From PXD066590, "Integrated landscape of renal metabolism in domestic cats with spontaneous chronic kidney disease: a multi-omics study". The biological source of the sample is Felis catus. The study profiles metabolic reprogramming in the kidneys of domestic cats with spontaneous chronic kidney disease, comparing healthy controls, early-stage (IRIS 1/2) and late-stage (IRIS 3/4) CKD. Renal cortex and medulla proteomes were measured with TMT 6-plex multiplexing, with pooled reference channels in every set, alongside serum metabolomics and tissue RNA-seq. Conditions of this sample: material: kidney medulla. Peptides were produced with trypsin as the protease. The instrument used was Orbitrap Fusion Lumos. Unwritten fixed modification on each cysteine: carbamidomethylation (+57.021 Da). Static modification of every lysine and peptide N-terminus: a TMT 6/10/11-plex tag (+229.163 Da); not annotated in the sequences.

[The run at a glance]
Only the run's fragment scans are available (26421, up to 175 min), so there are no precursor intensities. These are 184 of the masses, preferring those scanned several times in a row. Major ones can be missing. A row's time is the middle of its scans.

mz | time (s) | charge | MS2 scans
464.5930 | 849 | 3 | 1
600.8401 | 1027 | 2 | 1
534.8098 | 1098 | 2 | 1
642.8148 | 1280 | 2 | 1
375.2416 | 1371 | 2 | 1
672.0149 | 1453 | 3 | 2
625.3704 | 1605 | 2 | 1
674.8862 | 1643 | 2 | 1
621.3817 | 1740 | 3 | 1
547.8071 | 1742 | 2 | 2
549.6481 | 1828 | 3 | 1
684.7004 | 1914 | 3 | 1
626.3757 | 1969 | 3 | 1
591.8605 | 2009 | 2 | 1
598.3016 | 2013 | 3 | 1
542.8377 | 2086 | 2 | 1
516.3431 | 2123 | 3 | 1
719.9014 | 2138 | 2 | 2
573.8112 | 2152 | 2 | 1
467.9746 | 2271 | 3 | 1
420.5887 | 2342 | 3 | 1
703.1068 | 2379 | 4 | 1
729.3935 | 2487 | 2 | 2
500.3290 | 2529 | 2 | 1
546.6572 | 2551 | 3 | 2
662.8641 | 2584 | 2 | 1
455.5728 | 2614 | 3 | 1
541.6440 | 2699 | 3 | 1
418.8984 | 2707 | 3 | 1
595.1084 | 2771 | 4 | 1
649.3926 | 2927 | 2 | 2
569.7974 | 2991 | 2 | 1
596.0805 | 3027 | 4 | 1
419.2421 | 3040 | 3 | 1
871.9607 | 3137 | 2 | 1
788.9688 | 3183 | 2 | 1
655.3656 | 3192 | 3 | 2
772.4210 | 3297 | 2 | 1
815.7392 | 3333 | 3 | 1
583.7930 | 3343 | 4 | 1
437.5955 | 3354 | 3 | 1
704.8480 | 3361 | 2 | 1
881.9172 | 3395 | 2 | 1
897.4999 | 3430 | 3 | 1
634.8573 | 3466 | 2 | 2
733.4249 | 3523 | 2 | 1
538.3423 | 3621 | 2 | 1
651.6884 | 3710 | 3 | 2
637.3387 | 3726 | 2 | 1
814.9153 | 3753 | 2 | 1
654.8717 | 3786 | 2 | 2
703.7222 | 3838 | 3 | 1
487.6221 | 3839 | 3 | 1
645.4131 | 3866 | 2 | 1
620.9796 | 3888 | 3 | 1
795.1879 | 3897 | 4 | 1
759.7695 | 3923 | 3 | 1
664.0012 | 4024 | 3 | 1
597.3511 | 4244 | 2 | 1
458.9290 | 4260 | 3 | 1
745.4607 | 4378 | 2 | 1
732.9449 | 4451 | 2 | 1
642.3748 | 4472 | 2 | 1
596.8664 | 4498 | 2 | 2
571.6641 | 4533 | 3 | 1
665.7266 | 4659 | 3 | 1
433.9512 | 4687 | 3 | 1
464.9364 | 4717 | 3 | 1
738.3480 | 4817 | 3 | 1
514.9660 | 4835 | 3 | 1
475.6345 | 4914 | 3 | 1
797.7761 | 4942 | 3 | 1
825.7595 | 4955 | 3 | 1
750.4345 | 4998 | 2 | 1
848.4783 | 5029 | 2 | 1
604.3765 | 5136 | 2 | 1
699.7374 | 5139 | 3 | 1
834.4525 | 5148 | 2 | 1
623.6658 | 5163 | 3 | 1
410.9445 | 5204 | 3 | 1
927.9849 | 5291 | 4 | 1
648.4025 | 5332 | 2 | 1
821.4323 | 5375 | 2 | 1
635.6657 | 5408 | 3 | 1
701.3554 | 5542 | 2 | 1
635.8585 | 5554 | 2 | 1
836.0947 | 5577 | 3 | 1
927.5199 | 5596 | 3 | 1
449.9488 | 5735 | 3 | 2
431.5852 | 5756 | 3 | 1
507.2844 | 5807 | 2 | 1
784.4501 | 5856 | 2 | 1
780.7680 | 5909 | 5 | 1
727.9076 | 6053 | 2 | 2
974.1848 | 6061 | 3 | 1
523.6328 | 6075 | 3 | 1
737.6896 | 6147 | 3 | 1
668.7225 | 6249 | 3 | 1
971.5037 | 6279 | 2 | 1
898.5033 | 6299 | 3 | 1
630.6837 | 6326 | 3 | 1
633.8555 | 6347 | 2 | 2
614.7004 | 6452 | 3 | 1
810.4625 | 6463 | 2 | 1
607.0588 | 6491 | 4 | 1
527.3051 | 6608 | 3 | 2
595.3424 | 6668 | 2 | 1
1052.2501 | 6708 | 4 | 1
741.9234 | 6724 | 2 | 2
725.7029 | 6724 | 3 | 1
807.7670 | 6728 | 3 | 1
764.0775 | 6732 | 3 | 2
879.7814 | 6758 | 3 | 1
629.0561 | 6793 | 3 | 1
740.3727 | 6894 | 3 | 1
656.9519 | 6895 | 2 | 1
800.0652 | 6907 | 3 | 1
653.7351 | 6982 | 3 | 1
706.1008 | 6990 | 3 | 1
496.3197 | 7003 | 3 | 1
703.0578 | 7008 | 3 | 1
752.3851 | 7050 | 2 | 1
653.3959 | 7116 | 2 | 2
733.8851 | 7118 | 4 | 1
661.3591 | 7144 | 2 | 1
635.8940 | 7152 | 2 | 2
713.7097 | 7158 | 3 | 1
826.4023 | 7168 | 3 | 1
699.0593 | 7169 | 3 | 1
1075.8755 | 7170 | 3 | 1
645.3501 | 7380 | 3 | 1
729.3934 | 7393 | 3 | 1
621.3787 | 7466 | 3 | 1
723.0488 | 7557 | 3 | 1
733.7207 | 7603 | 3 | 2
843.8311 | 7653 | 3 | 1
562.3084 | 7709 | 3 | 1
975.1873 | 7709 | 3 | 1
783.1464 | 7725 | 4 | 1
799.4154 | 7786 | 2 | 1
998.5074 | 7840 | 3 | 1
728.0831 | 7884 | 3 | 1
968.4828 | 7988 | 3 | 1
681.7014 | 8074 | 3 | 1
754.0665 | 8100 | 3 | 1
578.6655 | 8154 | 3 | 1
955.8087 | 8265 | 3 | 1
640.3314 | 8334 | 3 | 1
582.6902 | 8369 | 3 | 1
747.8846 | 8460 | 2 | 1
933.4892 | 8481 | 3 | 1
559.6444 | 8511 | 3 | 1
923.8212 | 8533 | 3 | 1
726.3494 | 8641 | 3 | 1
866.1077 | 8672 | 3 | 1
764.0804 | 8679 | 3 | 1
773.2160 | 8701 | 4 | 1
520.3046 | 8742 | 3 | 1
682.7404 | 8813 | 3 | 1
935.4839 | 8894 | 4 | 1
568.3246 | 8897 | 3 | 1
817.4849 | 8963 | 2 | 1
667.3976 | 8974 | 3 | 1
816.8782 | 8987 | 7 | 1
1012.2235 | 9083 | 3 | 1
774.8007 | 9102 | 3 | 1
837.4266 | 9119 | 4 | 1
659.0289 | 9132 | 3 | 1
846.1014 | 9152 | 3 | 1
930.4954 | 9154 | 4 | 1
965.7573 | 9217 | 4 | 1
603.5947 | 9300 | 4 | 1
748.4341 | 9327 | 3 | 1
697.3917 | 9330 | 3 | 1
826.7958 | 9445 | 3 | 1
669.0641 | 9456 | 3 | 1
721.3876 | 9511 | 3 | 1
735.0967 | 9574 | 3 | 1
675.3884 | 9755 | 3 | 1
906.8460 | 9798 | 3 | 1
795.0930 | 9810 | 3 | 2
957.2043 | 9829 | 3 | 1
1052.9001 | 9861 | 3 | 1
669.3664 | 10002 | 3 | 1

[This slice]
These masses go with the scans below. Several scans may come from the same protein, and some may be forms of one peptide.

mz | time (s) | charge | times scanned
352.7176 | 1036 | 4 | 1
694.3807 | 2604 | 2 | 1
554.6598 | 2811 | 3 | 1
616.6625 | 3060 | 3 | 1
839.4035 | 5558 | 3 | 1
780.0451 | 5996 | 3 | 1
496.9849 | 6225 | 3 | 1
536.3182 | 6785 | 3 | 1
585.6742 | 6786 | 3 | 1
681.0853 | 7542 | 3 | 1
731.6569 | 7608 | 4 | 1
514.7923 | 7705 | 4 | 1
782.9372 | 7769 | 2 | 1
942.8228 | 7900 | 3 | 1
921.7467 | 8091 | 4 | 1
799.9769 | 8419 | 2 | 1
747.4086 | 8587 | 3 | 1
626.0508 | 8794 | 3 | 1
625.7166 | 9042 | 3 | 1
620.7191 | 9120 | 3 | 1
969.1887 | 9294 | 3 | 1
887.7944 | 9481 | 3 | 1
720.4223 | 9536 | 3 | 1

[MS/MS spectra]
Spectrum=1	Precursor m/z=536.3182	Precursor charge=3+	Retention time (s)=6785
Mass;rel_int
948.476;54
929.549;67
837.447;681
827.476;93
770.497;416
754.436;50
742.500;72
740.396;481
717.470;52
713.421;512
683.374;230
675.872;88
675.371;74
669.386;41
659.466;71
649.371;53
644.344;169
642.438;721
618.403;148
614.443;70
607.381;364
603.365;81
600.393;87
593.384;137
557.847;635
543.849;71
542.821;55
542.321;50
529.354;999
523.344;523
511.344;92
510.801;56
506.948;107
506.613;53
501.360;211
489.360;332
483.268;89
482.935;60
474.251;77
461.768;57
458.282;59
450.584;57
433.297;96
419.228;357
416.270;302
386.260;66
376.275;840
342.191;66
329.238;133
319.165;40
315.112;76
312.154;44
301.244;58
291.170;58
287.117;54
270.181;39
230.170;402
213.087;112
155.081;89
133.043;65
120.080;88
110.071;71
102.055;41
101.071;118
Best candidate: VSIIQPGCFK
Confidence: secure, 99%
Peak labels: {"376.275": "y1", "523.344": "y2", "683.374": "y3", "342.191": "y3++", "740.396": "y4", "837.447": "y5", "419.228": "y5++", "329.238": "b1", "416.270": "b2", "529.354": "b3", "642.438": "b4", "770.497": "b5", "948.476": "y6-NH3", "511.344": "b3-H2O", "301.244": "a1", "501.360": "a3", "614.443": "a4", "742.500": "a5", "155.081": "internal PG", "315.112": "internal PGC", "101.071": "Imm-Q", "120.080": "Imm-F", "133.043": "Imm-C(cam)", "230.170": "cleaved tag"}

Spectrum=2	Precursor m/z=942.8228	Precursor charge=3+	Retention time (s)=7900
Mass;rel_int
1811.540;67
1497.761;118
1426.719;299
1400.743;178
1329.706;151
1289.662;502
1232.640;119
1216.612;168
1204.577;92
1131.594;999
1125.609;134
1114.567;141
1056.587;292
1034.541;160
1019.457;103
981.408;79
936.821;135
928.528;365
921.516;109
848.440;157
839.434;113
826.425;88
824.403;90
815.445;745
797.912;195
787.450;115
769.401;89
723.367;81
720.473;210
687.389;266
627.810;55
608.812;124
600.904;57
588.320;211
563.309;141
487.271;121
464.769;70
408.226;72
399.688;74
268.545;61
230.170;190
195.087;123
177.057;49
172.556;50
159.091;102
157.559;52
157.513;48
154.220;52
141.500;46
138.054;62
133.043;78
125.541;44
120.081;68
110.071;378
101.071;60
Best candidate: AGETVQIQCLAHGTPPLTFQWSR
Confidence: secure, 99%
Peak labels: {"824.403": "y6", "1034.541": "y8", "1131.594": "y9", "1232.640": "y10", "1289.662": "y11", "1426.719": "y12", "1497.761": "y13", "487.271": "b3", "588.320": "b4", "687.389": "b5", "815.445": "b6", "928.528": "b7", "1056.587": "b8", "1216.612": "b9", "1329.706": "b10", "1400.743": "b11", "769.401": "b12++", "797.912": "b13++", "848.440": "b14++", "1114.567": "y9-NH3", "839.434": "b14-H2O++", "787.450": "a6", "936.821": "p-H2O+++", "195.087": "internal HG", "101.071": "Imm-Q", "110.071": "Imm-H", "120.081": "Imm-F", "133.043": "Imm-C(cam)", "159.091": "Imm-W", "230.170": "cleaved tag"}

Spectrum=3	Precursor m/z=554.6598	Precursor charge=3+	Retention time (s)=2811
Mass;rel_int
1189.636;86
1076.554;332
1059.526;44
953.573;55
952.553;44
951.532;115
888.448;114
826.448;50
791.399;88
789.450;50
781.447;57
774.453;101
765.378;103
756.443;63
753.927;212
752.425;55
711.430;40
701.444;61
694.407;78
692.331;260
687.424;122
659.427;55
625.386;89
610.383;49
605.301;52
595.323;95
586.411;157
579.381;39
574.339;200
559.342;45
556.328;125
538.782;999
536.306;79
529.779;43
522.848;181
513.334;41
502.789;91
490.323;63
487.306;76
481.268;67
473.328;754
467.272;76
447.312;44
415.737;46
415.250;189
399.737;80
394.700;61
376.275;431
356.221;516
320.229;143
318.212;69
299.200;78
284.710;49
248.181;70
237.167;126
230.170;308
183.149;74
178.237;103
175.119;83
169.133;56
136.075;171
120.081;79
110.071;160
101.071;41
Best candidate: RPIDSYDLPK
Confidence: secure, 99%
Peak labels: {"376.275": "y1", "473.328": "y2", "237.167": "y2++", "586.411": "y3", "701.444": "y4", "951.532": "y6", "711.430": "b4", "356.221": "b4++", "399.737": "b5++", "481.268": "b6++", "1076.554": "b7", "538.782": "b7++", "1189.636": "b8", "595.323": "b8++", "579.381": "b3-NH3", "694.407": "b4-NH3", "781.447": "b5-NH3", "1059.526": "b7-NH3", "529.779": "b7-H2O++", "136.075": "Imm-Y", "230.170": "cleaved tag"}

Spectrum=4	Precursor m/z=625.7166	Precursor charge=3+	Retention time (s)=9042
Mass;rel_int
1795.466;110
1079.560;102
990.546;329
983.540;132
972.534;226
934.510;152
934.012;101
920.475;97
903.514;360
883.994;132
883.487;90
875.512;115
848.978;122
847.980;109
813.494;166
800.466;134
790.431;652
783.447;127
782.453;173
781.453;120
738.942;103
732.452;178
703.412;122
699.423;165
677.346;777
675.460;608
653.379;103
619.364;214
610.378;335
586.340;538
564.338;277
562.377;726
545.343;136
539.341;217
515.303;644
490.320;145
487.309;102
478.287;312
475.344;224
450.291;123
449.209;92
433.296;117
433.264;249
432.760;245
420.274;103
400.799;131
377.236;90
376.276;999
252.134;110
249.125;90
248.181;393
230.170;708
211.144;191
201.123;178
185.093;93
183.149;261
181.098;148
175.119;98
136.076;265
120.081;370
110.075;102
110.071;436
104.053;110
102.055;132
Best candidate: FGQDIISPLLSVK
Confidence: secure, 99%
Peak labels: {"376.276": "y1", "475.344": "y2", "562.377": "y3", "675.460": "y4", "377.236": "b1", "677.346": "b4", "790.431": "b5", "903.514": "b6", "990.546": "b7", "972.534": "b7-H2O", "120.081": "Imm-F", "230.170": "cleaved tag"}

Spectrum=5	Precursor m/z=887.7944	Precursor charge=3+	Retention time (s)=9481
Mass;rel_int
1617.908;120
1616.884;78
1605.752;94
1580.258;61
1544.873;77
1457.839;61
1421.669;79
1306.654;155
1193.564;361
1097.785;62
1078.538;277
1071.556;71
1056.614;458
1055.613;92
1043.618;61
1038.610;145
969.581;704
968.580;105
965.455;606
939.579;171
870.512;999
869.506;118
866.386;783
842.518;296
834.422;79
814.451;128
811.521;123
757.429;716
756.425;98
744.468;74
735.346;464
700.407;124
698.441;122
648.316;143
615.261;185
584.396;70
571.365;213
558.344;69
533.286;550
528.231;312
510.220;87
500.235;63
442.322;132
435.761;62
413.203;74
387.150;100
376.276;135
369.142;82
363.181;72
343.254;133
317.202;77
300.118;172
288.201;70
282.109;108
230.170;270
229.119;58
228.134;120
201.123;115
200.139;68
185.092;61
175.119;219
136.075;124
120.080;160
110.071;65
Best candidate: LVEEGIVSPSDLDLVMSDGLGMR
Confidence: secure, 99%
Peak labels: {"175.119": "y1", "363.181": "y3", "533.286": "y5", "648.316": "y6", "735.346": "y7", "866.386": "y8", "965.455": "y9", "1078.538": "y10", "1193.564": "y11", "1306.654": "y12", "1421.669": "y13", "1605.752": "y15", "343.254": "b1", "442.322": "b2", "571.365": "b3", "700.407": "b4", "757.429": "b5", "870.512": "b6", "969.581": "b7", "1056.614": "b8", "1038.610": "b8-H2O", "842.518": "a6", "185.092": "internal SP", "201.123": "internal VE-CO", "228.134": "internal GLG", "229.119": "internal VE", "282.109": "internal PSD-H2O", "300.118": "internal PSD", "387.150": "internal SPSD", "413.203": "internal PSDL", "528.231": "internal PSDLD", "230.170": "cleaved tag"}

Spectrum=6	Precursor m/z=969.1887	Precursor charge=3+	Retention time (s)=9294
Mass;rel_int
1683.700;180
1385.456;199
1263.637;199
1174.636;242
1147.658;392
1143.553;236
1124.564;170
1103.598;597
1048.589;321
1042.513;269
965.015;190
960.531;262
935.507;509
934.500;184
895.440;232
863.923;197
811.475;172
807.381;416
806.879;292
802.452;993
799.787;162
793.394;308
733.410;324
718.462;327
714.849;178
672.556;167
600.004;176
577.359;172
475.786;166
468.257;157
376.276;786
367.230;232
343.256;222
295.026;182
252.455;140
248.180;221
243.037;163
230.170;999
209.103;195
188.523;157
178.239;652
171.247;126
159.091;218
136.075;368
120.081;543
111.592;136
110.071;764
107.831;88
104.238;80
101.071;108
Best candidate: VFTTQELVQAFTHAPAMLEADK
Confidence: probable, 90%
Peak labels: {"376.276": "y1", "468.257": "y6++", "1103.598": "y8", "1174.636": "y9", "577.359": "b3", "935.507": "b6", "1048.589": "b7", "1147.658": "b8", "101.071": "Imm-Q", "110.071": "Imm-H", "120.081": "Imm-F", "230.170": "cleaved tag"}

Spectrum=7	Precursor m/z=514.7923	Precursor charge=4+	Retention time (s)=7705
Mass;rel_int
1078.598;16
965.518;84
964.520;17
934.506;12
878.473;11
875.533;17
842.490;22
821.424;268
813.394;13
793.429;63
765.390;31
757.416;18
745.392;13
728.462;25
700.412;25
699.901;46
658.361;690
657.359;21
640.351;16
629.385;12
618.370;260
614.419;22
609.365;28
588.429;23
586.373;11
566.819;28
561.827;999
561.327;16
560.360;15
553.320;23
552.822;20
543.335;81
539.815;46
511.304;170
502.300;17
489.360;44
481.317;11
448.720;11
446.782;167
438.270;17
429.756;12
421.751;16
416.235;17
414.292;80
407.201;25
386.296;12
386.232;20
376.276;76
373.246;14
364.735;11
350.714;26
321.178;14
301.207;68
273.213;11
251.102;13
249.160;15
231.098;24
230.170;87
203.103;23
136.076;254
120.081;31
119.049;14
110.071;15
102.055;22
Best candidate: ALEDYITEFNVRK
Confidence: secure, 99%
Peak labels: {"376.276": "y1", "373.246": "y4++", "446.782": "y5++", "511.304": "y6++", "561.827": "y7++", "618.370": "y8++", "699.901": "y9++", "757.416": "y10++", "878.473": "y12++", "301.207": "b1", "414.292": "b2", "543.335": "b3", "658.361": "b4", "821.424": "b5", "934.506": "b6", "614.419": "y3-NH3", "728.462": "y4-NH3", "364.735": "y4-NH3++", "875.533": "y5-NH3", "438.270": "y5-NH3++", "502.300": "y6-H2O++", "552.822": "y7-H2O++", "609.365": "y8-H2O++", "640.351": "b4-H2O", "273.213": "a1", "386.296": "a2", "793.429": "a5", "203.103": "internal TE-CO", "231.098": "internal TE", "102.055": "Imm-E", "120.081": "Imm-F", "136.076": "Imm-Y", "230.170": "cleaved tag", "553.320": "y7-H2O++ isotope"}

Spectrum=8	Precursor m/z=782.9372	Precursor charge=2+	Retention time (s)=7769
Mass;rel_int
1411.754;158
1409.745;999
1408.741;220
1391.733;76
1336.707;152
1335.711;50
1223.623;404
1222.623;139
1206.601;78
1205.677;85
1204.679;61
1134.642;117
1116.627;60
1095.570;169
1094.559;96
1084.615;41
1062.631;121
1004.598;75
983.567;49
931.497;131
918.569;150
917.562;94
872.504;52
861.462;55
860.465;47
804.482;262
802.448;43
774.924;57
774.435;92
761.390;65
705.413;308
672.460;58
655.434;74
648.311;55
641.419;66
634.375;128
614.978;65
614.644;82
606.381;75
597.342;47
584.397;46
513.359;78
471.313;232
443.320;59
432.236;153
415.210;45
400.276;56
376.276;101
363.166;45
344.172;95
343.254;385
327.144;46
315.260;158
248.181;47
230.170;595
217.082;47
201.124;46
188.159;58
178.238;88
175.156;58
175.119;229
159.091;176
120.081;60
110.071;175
Best candidate: LQYAVISEAWR
Confidence: secure, 99%
Peak labels: {"175.119": "y1", "432.236": "y3", "648.311": "y5", "761.390": "y6", "860.465": "y7", "931.497": "y8", "1094.559": "y9", "1222.623": "y10", "343.254": "b1", "471.313": "b2", "634.375": "b3", "705.413": "b4", "804.482": "b5", "917.562": "b6", "1004.598": "b7", "1204.679": "b9", "344.172": "y2-NH3", "415.210": "y3-NH3", "315.260": "a1", "443.320": "a2", "606.381": "a3", "363.166": "internal QYA", "159.091": "Imm-W", "230.170": "cleaved tag", "1205.677": "b9 isotope"}

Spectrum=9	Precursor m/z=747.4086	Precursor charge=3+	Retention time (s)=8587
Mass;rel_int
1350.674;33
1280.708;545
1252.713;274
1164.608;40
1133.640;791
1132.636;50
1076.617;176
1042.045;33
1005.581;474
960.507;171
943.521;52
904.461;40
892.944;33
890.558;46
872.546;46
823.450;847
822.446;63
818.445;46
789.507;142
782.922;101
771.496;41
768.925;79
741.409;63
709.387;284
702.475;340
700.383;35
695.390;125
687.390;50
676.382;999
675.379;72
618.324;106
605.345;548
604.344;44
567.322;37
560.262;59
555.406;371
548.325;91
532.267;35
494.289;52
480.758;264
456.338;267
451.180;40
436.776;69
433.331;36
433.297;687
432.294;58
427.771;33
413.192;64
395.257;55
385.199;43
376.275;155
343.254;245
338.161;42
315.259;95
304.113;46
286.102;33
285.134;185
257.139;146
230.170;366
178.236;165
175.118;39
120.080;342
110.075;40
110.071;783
Best candidate: LLVFSTDAGFHFAGDGK
Confidence: secure, 99%
Peak labels: {"376.275": "y1", "433.297": "y2", "548.325": "y3", "605.345": "y4", "676.382": "y5", "823.450": "y6", "960.507": "y7", "480.758": "y7++", "1164.608": "y9", "618.324": "y10++", "1350.674": "y11", "892.944": "y15++", "343.254": "b1", "456.338": "b2", "555.406": "b3", "702.475": "b4", "789.507": "b5", "890.558": "b6", "1005.581": "b7", "1076.617": "b8", "1133.640": "b9", "1280.708": "b10", "709.387": "b11++", "782.922": "b12++", "818.445": "b13++", "904.461": "b15++", "771.496": "b5-H2O", "872.546": "b6-H2O", "700.383": "b11-H2O++", "315.259": "a1", "1252.713": "a10", "741.409": "p-H2O+++", "257.139": "internal FH-CO", "285.134": "internal FH", "286.102": "internal STD-H2O", "304.113": "internal STD", "413.192": "internal AGFH", "451.180": "internal FSTD", "110.071": "Imm-H", "120.080": "Imm-F", "230.170": "cleaved tag"}

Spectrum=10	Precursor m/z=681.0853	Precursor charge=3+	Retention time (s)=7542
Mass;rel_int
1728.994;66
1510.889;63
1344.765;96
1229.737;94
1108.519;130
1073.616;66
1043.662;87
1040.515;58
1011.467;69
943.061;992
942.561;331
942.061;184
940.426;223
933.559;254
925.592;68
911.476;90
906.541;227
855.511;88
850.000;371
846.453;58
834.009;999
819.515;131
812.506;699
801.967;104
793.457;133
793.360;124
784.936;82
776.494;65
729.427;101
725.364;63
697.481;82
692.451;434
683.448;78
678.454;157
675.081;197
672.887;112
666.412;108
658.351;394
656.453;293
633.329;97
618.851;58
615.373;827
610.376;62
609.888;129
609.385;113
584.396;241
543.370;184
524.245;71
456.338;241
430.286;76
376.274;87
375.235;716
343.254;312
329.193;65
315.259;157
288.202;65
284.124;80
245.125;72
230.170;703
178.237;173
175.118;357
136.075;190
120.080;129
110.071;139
Best candidate: LLQLDLTKPADISR
Confidence: secure, 99%
Peak labels: {"175.118": "y1", "375.235": "y3", "658.351": "y6", "1229.737": "y9", "615.373": "y9++", "1344.765": "y10", "672.887": "y10++", "729.427": "y11++", "793.457": "y12++", "850.000": "y13++", "343.254": "b1", "456.338": "b2", "584.396": "b3", "697.481": "b4", "812.506": "b5", "925.592": "b6", "692.451": "b8++", "776.494": "b10++", "834.009": "b11++", "245.125": "y2-NH3", "683.448": "b8-H2O++", "315.259": "a1", "675.081": "p-H2O+++", "284.124": "internal PAD", "230.170": "cleaved tag"}

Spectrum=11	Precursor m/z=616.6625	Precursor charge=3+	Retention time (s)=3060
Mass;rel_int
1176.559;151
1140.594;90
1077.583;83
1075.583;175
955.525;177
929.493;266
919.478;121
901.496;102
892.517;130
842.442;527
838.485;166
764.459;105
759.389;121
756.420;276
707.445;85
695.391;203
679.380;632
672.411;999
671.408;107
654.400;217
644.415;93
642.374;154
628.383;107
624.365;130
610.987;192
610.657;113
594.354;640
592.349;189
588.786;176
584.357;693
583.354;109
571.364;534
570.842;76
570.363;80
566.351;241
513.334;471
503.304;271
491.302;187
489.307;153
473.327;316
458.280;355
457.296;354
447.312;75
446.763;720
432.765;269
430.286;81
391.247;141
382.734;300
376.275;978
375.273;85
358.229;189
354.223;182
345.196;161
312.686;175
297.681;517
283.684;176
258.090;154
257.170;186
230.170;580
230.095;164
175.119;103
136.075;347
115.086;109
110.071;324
Best candidate: DLLTPCYNEHK
Confidence: secure, 99%
Peak labels: {"376.275": "y1", "513.334": "y2", "257.170": "y2++", "642.374": "y3", "756.420": "y4", "919.478": "y5", "1176.559": "y7", "588.786": "y7++", "345.196": "b1", "458.280": "b2", "571.364": "b3", "672.411": "b4", "929.493": "b6", "624.365": "y3-H2O", "312.686": "y3-H2O++", "654.400": "b4-H2O", "430.286": "a2", "644.415": "a4", "901.496": "a6", "610.657": "p-H2O+++", "610.987": "p-NH3+++", "110.071": "Imm-H", "136.075": "Imm-Y", "230.170": "cleaved tag"}

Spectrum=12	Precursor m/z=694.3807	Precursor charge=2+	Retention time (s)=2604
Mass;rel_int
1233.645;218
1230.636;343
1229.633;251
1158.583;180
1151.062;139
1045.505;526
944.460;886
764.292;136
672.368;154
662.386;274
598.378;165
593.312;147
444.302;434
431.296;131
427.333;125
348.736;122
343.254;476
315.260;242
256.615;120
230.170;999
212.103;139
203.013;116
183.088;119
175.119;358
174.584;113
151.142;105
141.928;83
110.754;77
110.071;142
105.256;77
Best candidate: ITPGPNFQER
Confidence: probable, 90%
Peak labels: {"175.119": "y1", "944.460": "y8", "1045.505": "y9", "343.254": "b1", "444.302": "b2", "598.378": "b4", "315.260": "a1", "212.103": "internal PN", "230.170": "cleaved tag"}

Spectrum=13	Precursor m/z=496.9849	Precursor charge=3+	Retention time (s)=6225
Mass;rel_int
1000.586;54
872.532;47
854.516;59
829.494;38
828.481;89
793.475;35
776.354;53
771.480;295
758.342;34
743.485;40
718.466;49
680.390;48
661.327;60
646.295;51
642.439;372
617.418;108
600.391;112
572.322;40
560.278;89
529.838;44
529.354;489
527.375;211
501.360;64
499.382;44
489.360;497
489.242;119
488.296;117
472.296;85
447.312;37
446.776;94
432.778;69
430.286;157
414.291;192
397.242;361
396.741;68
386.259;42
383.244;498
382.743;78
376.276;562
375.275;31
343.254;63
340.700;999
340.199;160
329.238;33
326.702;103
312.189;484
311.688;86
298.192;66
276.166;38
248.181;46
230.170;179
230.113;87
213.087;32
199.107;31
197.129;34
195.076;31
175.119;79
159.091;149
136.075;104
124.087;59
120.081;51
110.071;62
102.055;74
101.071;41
Best candidate: VTVLETQLK
Confidence: secure, 99%
Peak labels: {"376.276": "y1", "489.360": "y2", "617.418": "y3", "718.466": "y4", "329.238": "b1", "430.286": "b2", "529.354": "b3", "642.439": "b4", "771.480": "b5", "872.532": "b6", "1000.586": "b7", "600.391": "y3-NH3", "829.494": "y5-H2O", "854.516": "b6-H2O", "501.360": "a3", "743.485": "a5", "101.071": "Imm-Q", "102.055": "Imm-E", "230.170": "cleaved tag"}

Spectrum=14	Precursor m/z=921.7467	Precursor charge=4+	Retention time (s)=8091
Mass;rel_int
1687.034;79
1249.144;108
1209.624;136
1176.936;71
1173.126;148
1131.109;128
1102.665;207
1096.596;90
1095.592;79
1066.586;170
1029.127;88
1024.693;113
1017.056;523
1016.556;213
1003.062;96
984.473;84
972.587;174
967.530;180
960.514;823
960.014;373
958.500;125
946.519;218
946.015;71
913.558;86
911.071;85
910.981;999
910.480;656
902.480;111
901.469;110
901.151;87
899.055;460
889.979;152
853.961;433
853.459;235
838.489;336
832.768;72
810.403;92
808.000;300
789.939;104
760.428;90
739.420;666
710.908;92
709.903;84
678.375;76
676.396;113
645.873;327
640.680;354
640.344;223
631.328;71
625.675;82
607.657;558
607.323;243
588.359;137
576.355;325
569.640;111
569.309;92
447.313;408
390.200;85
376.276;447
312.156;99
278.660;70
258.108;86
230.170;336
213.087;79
Best candidate: LERPVTHIDQTGEN[+0.9840]VLVETLNQEVYEAK
Confidence: uncertain, 45%
Next best: LERPVTHIDQTGENVLVETLNQEVYEAK with an M+1 precursor, outside chance, 35%
Either deamidation, or the instrument picked a heavier isotope.
Peak labels, assuming the first: {"376.276": "y1", "447.313": "y2", "576.355": "y3", "739.420": "y4", "838.489": "y5", "967.530": "y6", "1095.592": "y7", "1209.624": "y8", "588.359": "b8++", "645.873": "b9++", "709.903": "b10++", "760.428": "b11++", "853.459": "b13++", "569.309": "b13+++", "910.981": "b14++", "607.657": "b14+++", "960.514": "b15++", "640.680": "b15+++", "1017.056": "b16++", "678.375": "b16+++", "1066.586": "b17++", "1131.109": "b18++", "1173.126": "b19-NH3++", "258.108": "internal QE", "230.170": "cleaved tag", "569.640": "b13+++ isotope", "853.961": "b13++ isotope", "1096.596": "y7 isotope"}

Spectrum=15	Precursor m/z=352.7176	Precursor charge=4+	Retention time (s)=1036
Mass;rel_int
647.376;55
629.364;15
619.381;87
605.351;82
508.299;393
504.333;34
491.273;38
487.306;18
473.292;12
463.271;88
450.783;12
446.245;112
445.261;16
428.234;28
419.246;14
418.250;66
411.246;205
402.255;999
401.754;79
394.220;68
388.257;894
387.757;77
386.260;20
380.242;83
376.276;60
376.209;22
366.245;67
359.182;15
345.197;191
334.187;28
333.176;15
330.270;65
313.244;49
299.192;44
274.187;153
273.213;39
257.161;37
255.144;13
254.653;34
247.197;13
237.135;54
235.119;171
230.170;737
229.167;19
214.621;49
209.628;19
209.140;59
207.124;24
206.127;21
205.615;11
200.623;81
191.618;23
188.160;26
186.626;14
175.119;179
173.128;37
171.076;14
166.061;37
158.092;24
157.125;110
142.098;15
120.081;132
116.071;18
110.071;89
Best candidate: DTKPPHVR
Confidence: secure, 99%
Peak labels: {"175.119": "y1", "274.187": "y2", "411.246": "y3", "206.127": "y3++", "508.299": "y4", "254.653": "y4++", "605.351": "y5", "345.197": "b1", "446.245": "b2", "402.255": "b3++", "450.783": "b4++", "158.092": "y1-NH3", "257.161": "y2-NH3", "394.220": "y3-NH3", "491.273": "y4-NH3", "473.292": "y6-NH3++", "428.234": "b2-H2O", "418.250": "a2", "207.124": "internal PH-CO", "209.140": "internal HV-CO", "235.119": "internal PH", "237.135": "internal HV", "334.187": "internal PHV", "110.071": "Imm-H", "230.170": "cleaved tag"}

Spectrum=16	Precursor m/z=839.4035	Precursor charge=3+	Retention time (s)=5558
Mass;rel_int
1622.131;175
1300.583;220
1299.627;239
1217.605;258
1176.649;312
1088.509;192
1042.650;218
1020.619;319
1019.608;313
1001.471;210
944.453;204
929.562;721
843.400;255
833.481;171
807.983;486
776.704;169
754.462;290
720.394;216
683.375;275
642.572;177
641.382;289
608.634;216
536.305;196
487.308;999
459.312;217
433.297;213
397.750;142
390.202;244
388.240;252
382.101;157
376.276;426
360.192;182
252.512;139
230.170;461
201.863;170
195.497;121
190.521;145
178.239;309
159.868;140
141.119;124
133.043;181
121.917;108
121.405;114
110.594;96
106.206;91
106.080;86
Best candidate: GTVPGITSCDPNSGTCFCK
Confidence: secure, 99%
Peak labels: {"376.276": "y1", "536.305": "y2", "683.375": "y3", "843.400": "y4", "944.453": "y5", "1001.471": "y6", "1088.509": "y7", "388.240": "b2", "487.308": "b3", "641.382": "b5", "754.462": "b6", "1217.605": "b10", "459.312": "a3", "133.043": "Imm-C(cam)", "230.170": "cleaved tag"}

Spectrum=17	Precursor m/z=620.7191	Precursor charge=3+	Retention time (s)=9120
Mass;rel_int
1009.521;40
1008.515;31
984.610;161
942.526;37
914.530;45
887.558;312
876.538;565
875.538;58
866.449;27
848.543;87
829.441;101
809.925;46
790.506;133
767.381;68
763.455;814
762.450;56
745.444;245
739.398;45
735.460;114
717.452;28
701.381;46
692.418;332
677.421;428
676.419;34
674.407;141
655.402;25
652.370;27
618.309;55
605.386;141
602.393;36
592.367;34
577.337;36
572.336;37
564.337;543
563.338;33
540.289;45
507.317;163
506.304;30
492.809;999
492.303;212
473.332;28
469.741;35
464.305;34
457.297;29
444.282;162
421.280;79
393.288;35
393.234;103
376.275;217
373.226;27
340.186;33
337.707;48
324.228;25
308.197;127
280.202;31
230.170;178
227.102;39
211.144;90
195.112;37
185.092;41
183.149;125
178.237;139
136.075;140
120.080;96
Best candidate: YVISAIPPILGMK
Confidence: secure, 99%
Peak labels: {"376.275": "y1", "507.317": "y2", "564.337": "y3", "677.421": "y4", "790.506": "y5", "887.558": "y6", "444.282": "y6++", "984.610": "y7", "492.809": "y7++", "393.234": "b1", "492.303": "b2", "605.386": "b3", "692.418": "b4", "763.455": "b5", "876.538": "b6", "676.419": "y11-NH3++", "674.407": "b4-H2O", "745.444": "b5-H2O", "464.305": "a2", "735.460": "a5", "848.543": "a6", "183.149": "internal IP-CO", "195.112": "internal PP", "211.144": "internal IP", "308.197": "internal IPP", "324.228": "internal PIL", "421.280": "internal IPPI", "136.075": "Imm-Y", "230.170": "cleaved tag"}

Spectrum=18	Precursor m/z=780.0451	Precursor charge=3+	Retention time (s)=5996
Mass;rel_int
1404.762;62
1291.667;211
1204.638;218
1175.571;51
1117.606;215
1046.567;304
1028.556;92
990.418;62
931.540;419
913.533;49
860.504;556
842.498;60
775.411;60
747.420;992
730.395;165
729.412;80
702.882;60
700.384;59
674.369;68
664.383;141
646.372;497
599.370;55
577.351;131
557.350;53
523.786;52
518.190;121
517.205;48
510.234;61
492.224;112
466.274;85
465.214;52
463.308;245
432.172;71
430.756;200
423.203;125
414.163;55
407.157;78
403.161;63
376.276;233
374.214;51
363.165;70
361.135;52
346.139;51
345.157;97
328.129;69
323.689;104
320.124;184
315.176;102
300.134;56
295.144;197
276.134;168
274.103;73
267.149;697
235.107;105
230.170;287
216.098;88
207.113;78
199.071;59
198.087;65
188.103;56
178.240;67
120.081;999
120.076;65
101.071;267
Best candidate: no reliable match

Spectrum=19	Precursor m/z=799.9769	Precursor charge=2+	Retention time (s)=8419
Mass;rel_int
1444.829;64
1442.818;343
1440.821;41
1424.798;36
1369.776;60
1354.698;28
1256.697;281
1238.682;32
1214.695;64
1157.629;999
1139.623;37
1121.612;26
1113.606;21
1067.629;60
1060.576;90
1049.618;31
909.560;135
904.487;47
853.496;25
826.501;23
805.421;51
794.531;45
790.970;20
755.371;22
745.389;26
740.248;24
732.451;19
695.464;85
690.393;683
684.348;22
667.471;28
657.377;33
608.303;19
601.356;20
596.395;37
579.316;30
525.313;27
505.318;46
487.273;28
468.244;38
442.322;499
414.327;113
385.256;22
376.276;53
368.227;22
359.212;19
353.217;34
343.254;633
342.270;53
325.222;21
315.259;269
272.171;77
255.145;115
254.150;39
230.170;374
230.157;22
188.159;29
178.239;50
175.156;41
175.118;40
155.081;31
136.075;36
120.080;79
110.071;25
Best candidate: IVPGVVDGTFLPR
Confidence: secure, 99%
Peak labels: {"175.118": "y1", "272.171": "y2", "385.256": "y3", "690.393": "y6", "805.421": "y7", "904.487": "y8", "1060.576": "y10", "1157.629": "y11", "579.316": "y11++", "1256.697": "y12", "343.254": "b1", "442.322": "b2", "596.395": "b4", "695.464": "b5", "794.531": "b6", "909.560": "b7", "1067.629": "b9", "1214.695": "b10", "255.145": "y2-NH3", "368.227": "y3-NH3", "1139.623": "y11-H2O", "1238.682": "y12-H2O", "1049.618": "b9-H2O", "315.259": "a1", "414.327": "a2", "667.471": "a5", "790.970": "p-H2O++", "155.081": "internal PG", "254.150": "internal VPG", "353.217": "internal VPGV", "468.244": "internal PGVVD", "120.080": "Imm-F", "230.170": "cleaved tag"}

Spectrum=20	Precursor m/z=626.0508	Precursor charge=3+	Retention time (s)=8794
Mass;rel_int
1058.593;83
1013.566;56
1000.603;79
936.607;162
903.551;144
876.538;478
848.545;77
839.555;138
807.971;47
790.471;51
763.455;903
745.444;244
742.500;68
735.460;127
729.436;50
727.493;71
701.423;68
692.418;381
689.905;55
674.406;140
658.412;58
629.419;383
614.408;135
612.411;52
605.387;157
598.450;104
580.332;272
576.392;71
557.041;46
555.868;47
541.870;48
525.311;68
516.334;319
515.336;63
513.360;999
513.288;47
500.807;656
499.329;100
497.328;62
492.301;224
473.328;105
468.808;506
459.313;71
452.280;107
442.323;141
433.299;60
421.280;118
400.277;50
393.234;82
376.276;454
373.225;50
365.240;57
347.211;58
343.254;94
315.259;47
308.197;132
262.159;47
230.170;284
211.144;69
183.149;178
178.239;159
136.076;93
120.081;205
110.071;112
Relative to scan 17, the neutral mass is about 16.00 Da heavier. Shared peaks include scan 17's b1, b2, b3, b4, b5, b6 and y1. Moved by the same mass, divided by the ion's charge: scan 17's y3 to 580.332, y6 to 903.551, y6++ to 452.280, y7 to 1000.603, y7++ to 500.807.
Best candidate: YVISAIPPILGM[+15.9949]K
Confidence: secure, 99%
Peak labels: {"376.276": "y1", "262.159": "y2++", "580.332": "y3", "347.211": "y4++", "903.551": "y6", "452.280": "y6++", "1000.603": "y7", "500.807": "y7++", "393.234": "b1", "492.301": "b2", "605.387": "b3", "692.418": "b4", "763.455": "b5", "876.538": "b6", "459.313": "y2-CH4SO", "516.334": "y3-CH4SO", "629.419": "y4-CH4SO", "742.500": "y5-CH4SO", "839.555": "y6-CH4SO", "936.607": "y7-CH4SO", "468.808": "y7-CH4SO++", "674.406": "b4-H2O", "745.444": "b5-H2O", "365.240": "a1", "735.460": "a5", "848.545": "a6", "183.149": "internal IP-CO", "211.144": "internal IP", "308.197": "internal IPP", "421.280": "internal IPPI", "136.076": "Imm-Y", "230.170": "cleaved tag"}

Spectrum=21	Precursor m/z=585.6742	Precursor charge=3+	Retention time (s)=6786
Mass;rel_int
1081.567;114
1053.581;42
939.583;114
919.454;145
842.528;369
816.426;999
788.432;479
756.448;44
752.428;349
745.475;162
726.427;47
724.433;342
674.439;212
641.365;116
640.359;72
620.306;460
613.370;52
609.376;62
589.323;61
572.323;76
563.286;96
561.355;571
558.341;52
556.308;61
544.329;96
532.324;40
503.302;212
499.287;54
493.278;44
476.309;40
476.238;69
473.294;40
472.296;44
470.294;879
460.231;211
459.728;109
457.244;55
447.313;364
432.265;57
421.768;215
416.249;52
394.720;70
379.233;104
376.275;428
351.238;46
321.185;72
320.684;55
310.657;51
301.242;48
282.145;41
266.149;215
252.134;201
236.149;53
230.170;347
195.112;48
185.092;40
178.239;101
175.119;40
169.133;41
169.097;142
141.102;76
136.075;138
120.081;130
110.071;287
Best candidate: WM[+15.9949]GPVPPAINAK
Confidence: secure, 99%
Peak labels: {"376.275": "y1", "447.313": "y2", "561.355": "y3", "674.439": "y4", "745.475": "y5", "842.528": "y6", "421.768": "y6++", "939.583": "y7", "470.294": "y7++", "416.249": "b1", "563.286": "b2", "620.306": "b3", "816.426": "b5", "1081.567": "b8", "544.329": "y3-NH3", "499.287": "b2-CH4SO", "556.308": "b3-CH4SO", "752.428": "b5-CH4SO", "788.432": "a5", "1053.581": "a8", "141.102": "internal PA-CO", "169.097": "internal PA", "195.112": "internal PP", "266.149": "internal PPA", "379.233": "internal PPAI", "493.278": "internal PPAIN", "230.170": "cleaved tag"}

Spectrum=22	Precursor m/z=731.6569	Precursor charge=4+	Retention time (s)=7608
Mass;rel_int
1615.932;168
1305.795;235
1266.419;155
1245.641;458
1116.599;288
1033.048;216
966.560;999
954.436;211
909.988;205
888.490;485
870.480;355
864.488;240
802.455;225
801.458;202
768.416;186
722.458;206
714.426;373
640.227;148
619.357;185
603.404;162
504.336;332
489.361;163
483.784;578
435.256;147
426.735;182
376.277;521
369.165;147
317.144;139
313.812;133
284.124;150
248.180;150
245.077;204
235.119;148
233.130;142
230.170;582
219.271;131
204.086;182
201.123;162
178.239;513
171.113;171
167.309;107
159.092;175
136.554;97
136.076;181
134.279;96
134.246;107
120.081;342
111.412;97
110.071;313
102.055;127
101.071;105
Best candidate: LIEESSIDEVVVTNTVPHEVQK
Confidence: probable, 90%
Peak labels: {"376.277": "y1", "504.336": "y2", "603.404": "y3", "435.256": "y5++", "966.560": "y6", "483.784": "y6++", "714.426": "b4", "801.458": "b5", "888.490": "b6", "1116.599": "b8", "1245.641": "b9", "870.480": "b6-H2O", "201.123": "internal SI", "235.119": "internal PH", "245.077": "internal DE", "317.144": "internal TNT", "101.071": "Imm-Q", "102.055": "Imm-E", "110.071": "Imm-H", "230.170": "cleaved tag"}

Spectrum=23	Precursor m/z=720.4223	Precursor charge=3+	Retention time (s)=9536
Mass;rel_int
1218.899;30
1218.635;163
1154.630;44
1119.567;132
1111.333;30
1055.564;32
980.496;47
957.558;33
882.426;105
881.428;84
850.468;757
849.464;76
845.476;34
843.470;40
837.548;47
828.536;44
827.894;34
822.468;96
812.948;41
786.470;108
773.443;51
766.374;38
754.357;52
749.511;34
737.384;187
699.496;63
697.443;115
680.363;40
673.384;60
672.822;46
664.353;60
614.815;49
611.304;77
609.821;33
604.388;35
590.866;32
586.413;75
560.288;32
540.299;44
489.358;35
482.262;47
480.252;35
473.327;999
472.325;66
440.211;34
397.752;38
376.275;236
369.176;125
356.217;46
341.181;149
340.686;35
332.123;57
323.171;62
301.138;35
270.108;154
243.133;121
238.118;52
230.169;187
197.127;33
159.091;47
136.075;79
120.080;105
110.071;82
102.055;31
Best candidate: GM[+15.9949]VFGIPDGVLELIPK
Confidence: secure, 99%
Peak labels: {"376.275": "y1", "473.327": "y2", "586.413": "y3", "699.496": "y4", "828.536": "y5", "680.363": "b4", "737.384": "b5", "850.468": "b6", "1119.567": "b9", "1218.635": "b10", "673.384": "b5-CH4SO", "786.470": "b6-CH4SO", "1055.564": "b9-CH4SO", "822.468": "a6", "243.133": "internal LE", "270.108": "internal PDG", "356.217": "internal LEL", "369.176": "internal PDGV", "482.262": "internal PDGVL", "611.304": "internal PDGVLE", "102.055": "Imm-E", "120.080": "Imm-F", "230.169": "cleaved tag"}

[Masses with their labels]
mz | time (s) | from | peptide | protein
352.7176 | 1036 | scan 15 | DTKPPHVR | CES2
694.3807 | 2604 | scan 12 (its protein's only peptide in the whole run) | ITPGPNFQER | PALMD (rests on one peptide)
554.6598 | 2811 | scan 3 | RPIDSYDLPK | LMO7
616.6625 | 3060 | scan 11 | DLLTPCYNEHK | HEXB
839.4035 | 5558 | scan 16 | GTVPGITSCDPNSGTCFCK | LAMB2
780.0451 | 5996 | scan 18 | unknown | -
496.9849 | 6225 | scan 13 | VTVLETQLK | KANK2
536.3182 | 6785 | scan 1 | VSIIQPGCFK | HSD11B2
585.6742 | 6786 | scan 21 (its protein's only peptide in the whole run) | WM[+15.9949]GPVPPAINAK | GSTK1 (rests on one peptide)
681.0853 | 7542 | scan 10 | LLQLDLTKPADISR | HSD11B2
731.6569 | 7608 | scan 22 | LIEESSIDEVVVTNTVPHEVQK | PRPSAP1
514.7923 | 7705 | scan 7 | ALEDYITEFNVRK | Complement component C9 (A0ABI8A5A3)
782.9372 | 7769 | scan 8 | LQYAVISEAWR | CRYL1
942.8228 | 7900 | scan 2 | AGETVQIQCLAHGTPPLTFQWSR | HSPG2
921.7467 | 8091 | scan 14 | LERPVTHIDQTGEN[+0.9840]VLVETLNQEVYEAK (only a guess) | MAOB, if the peptide is right
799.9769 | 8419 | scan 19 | IVPGVVDGTFLPR | CES2
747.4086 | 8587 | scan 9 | LLVFSTDAGFHFAGDGK | ITGB1
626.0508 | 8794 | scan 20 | YVISAIPPILGM[+15.9949]K | MAOB
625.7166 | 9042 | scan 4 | FGQDIISPLLSVK | SCFD1
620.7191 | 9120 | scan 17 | YVISAIPPILGMK | MAOB
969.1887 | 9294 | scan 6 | VFTTQELVQAFTHAPAMLEADK | AHSA1
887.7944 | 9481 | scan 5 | LVEEGIVSPSDLDLVMSDGLGMR | CRYL1
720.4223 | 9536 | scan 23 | GM[+15.9949]VFGIPDGVLELIPK | HSPG2

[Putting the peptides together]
- Scans 1 and 10: 2 peptides of 11-beta-hydroxysteroid dehydrogenase type 2 (HSD11B2, A0ABI7W842). These scans cover residues 134-147 and 257-266 of its 405 residues.
- Scans 2 and 23: 2 peptides of Heparan sulfate proteoglycan 2 (HSPG2, A0ABI8AJ26). These scans cover residues 481-496 and 3317-3339 of its 4402 residues.
- Scans 5 and 8: 2 peptides of L-gulonate 3-dehydrogenase (CRYL1, A0ABI7YSW0). These scans cover residues 198-231 of its 319 residues.
- Scans 15 and 19: 2 peptides of Carboxylic ester hydrolase (CES2, A0ABI7W7D5). These scans cover residues 328-340 and 464-471 of its 611 residues.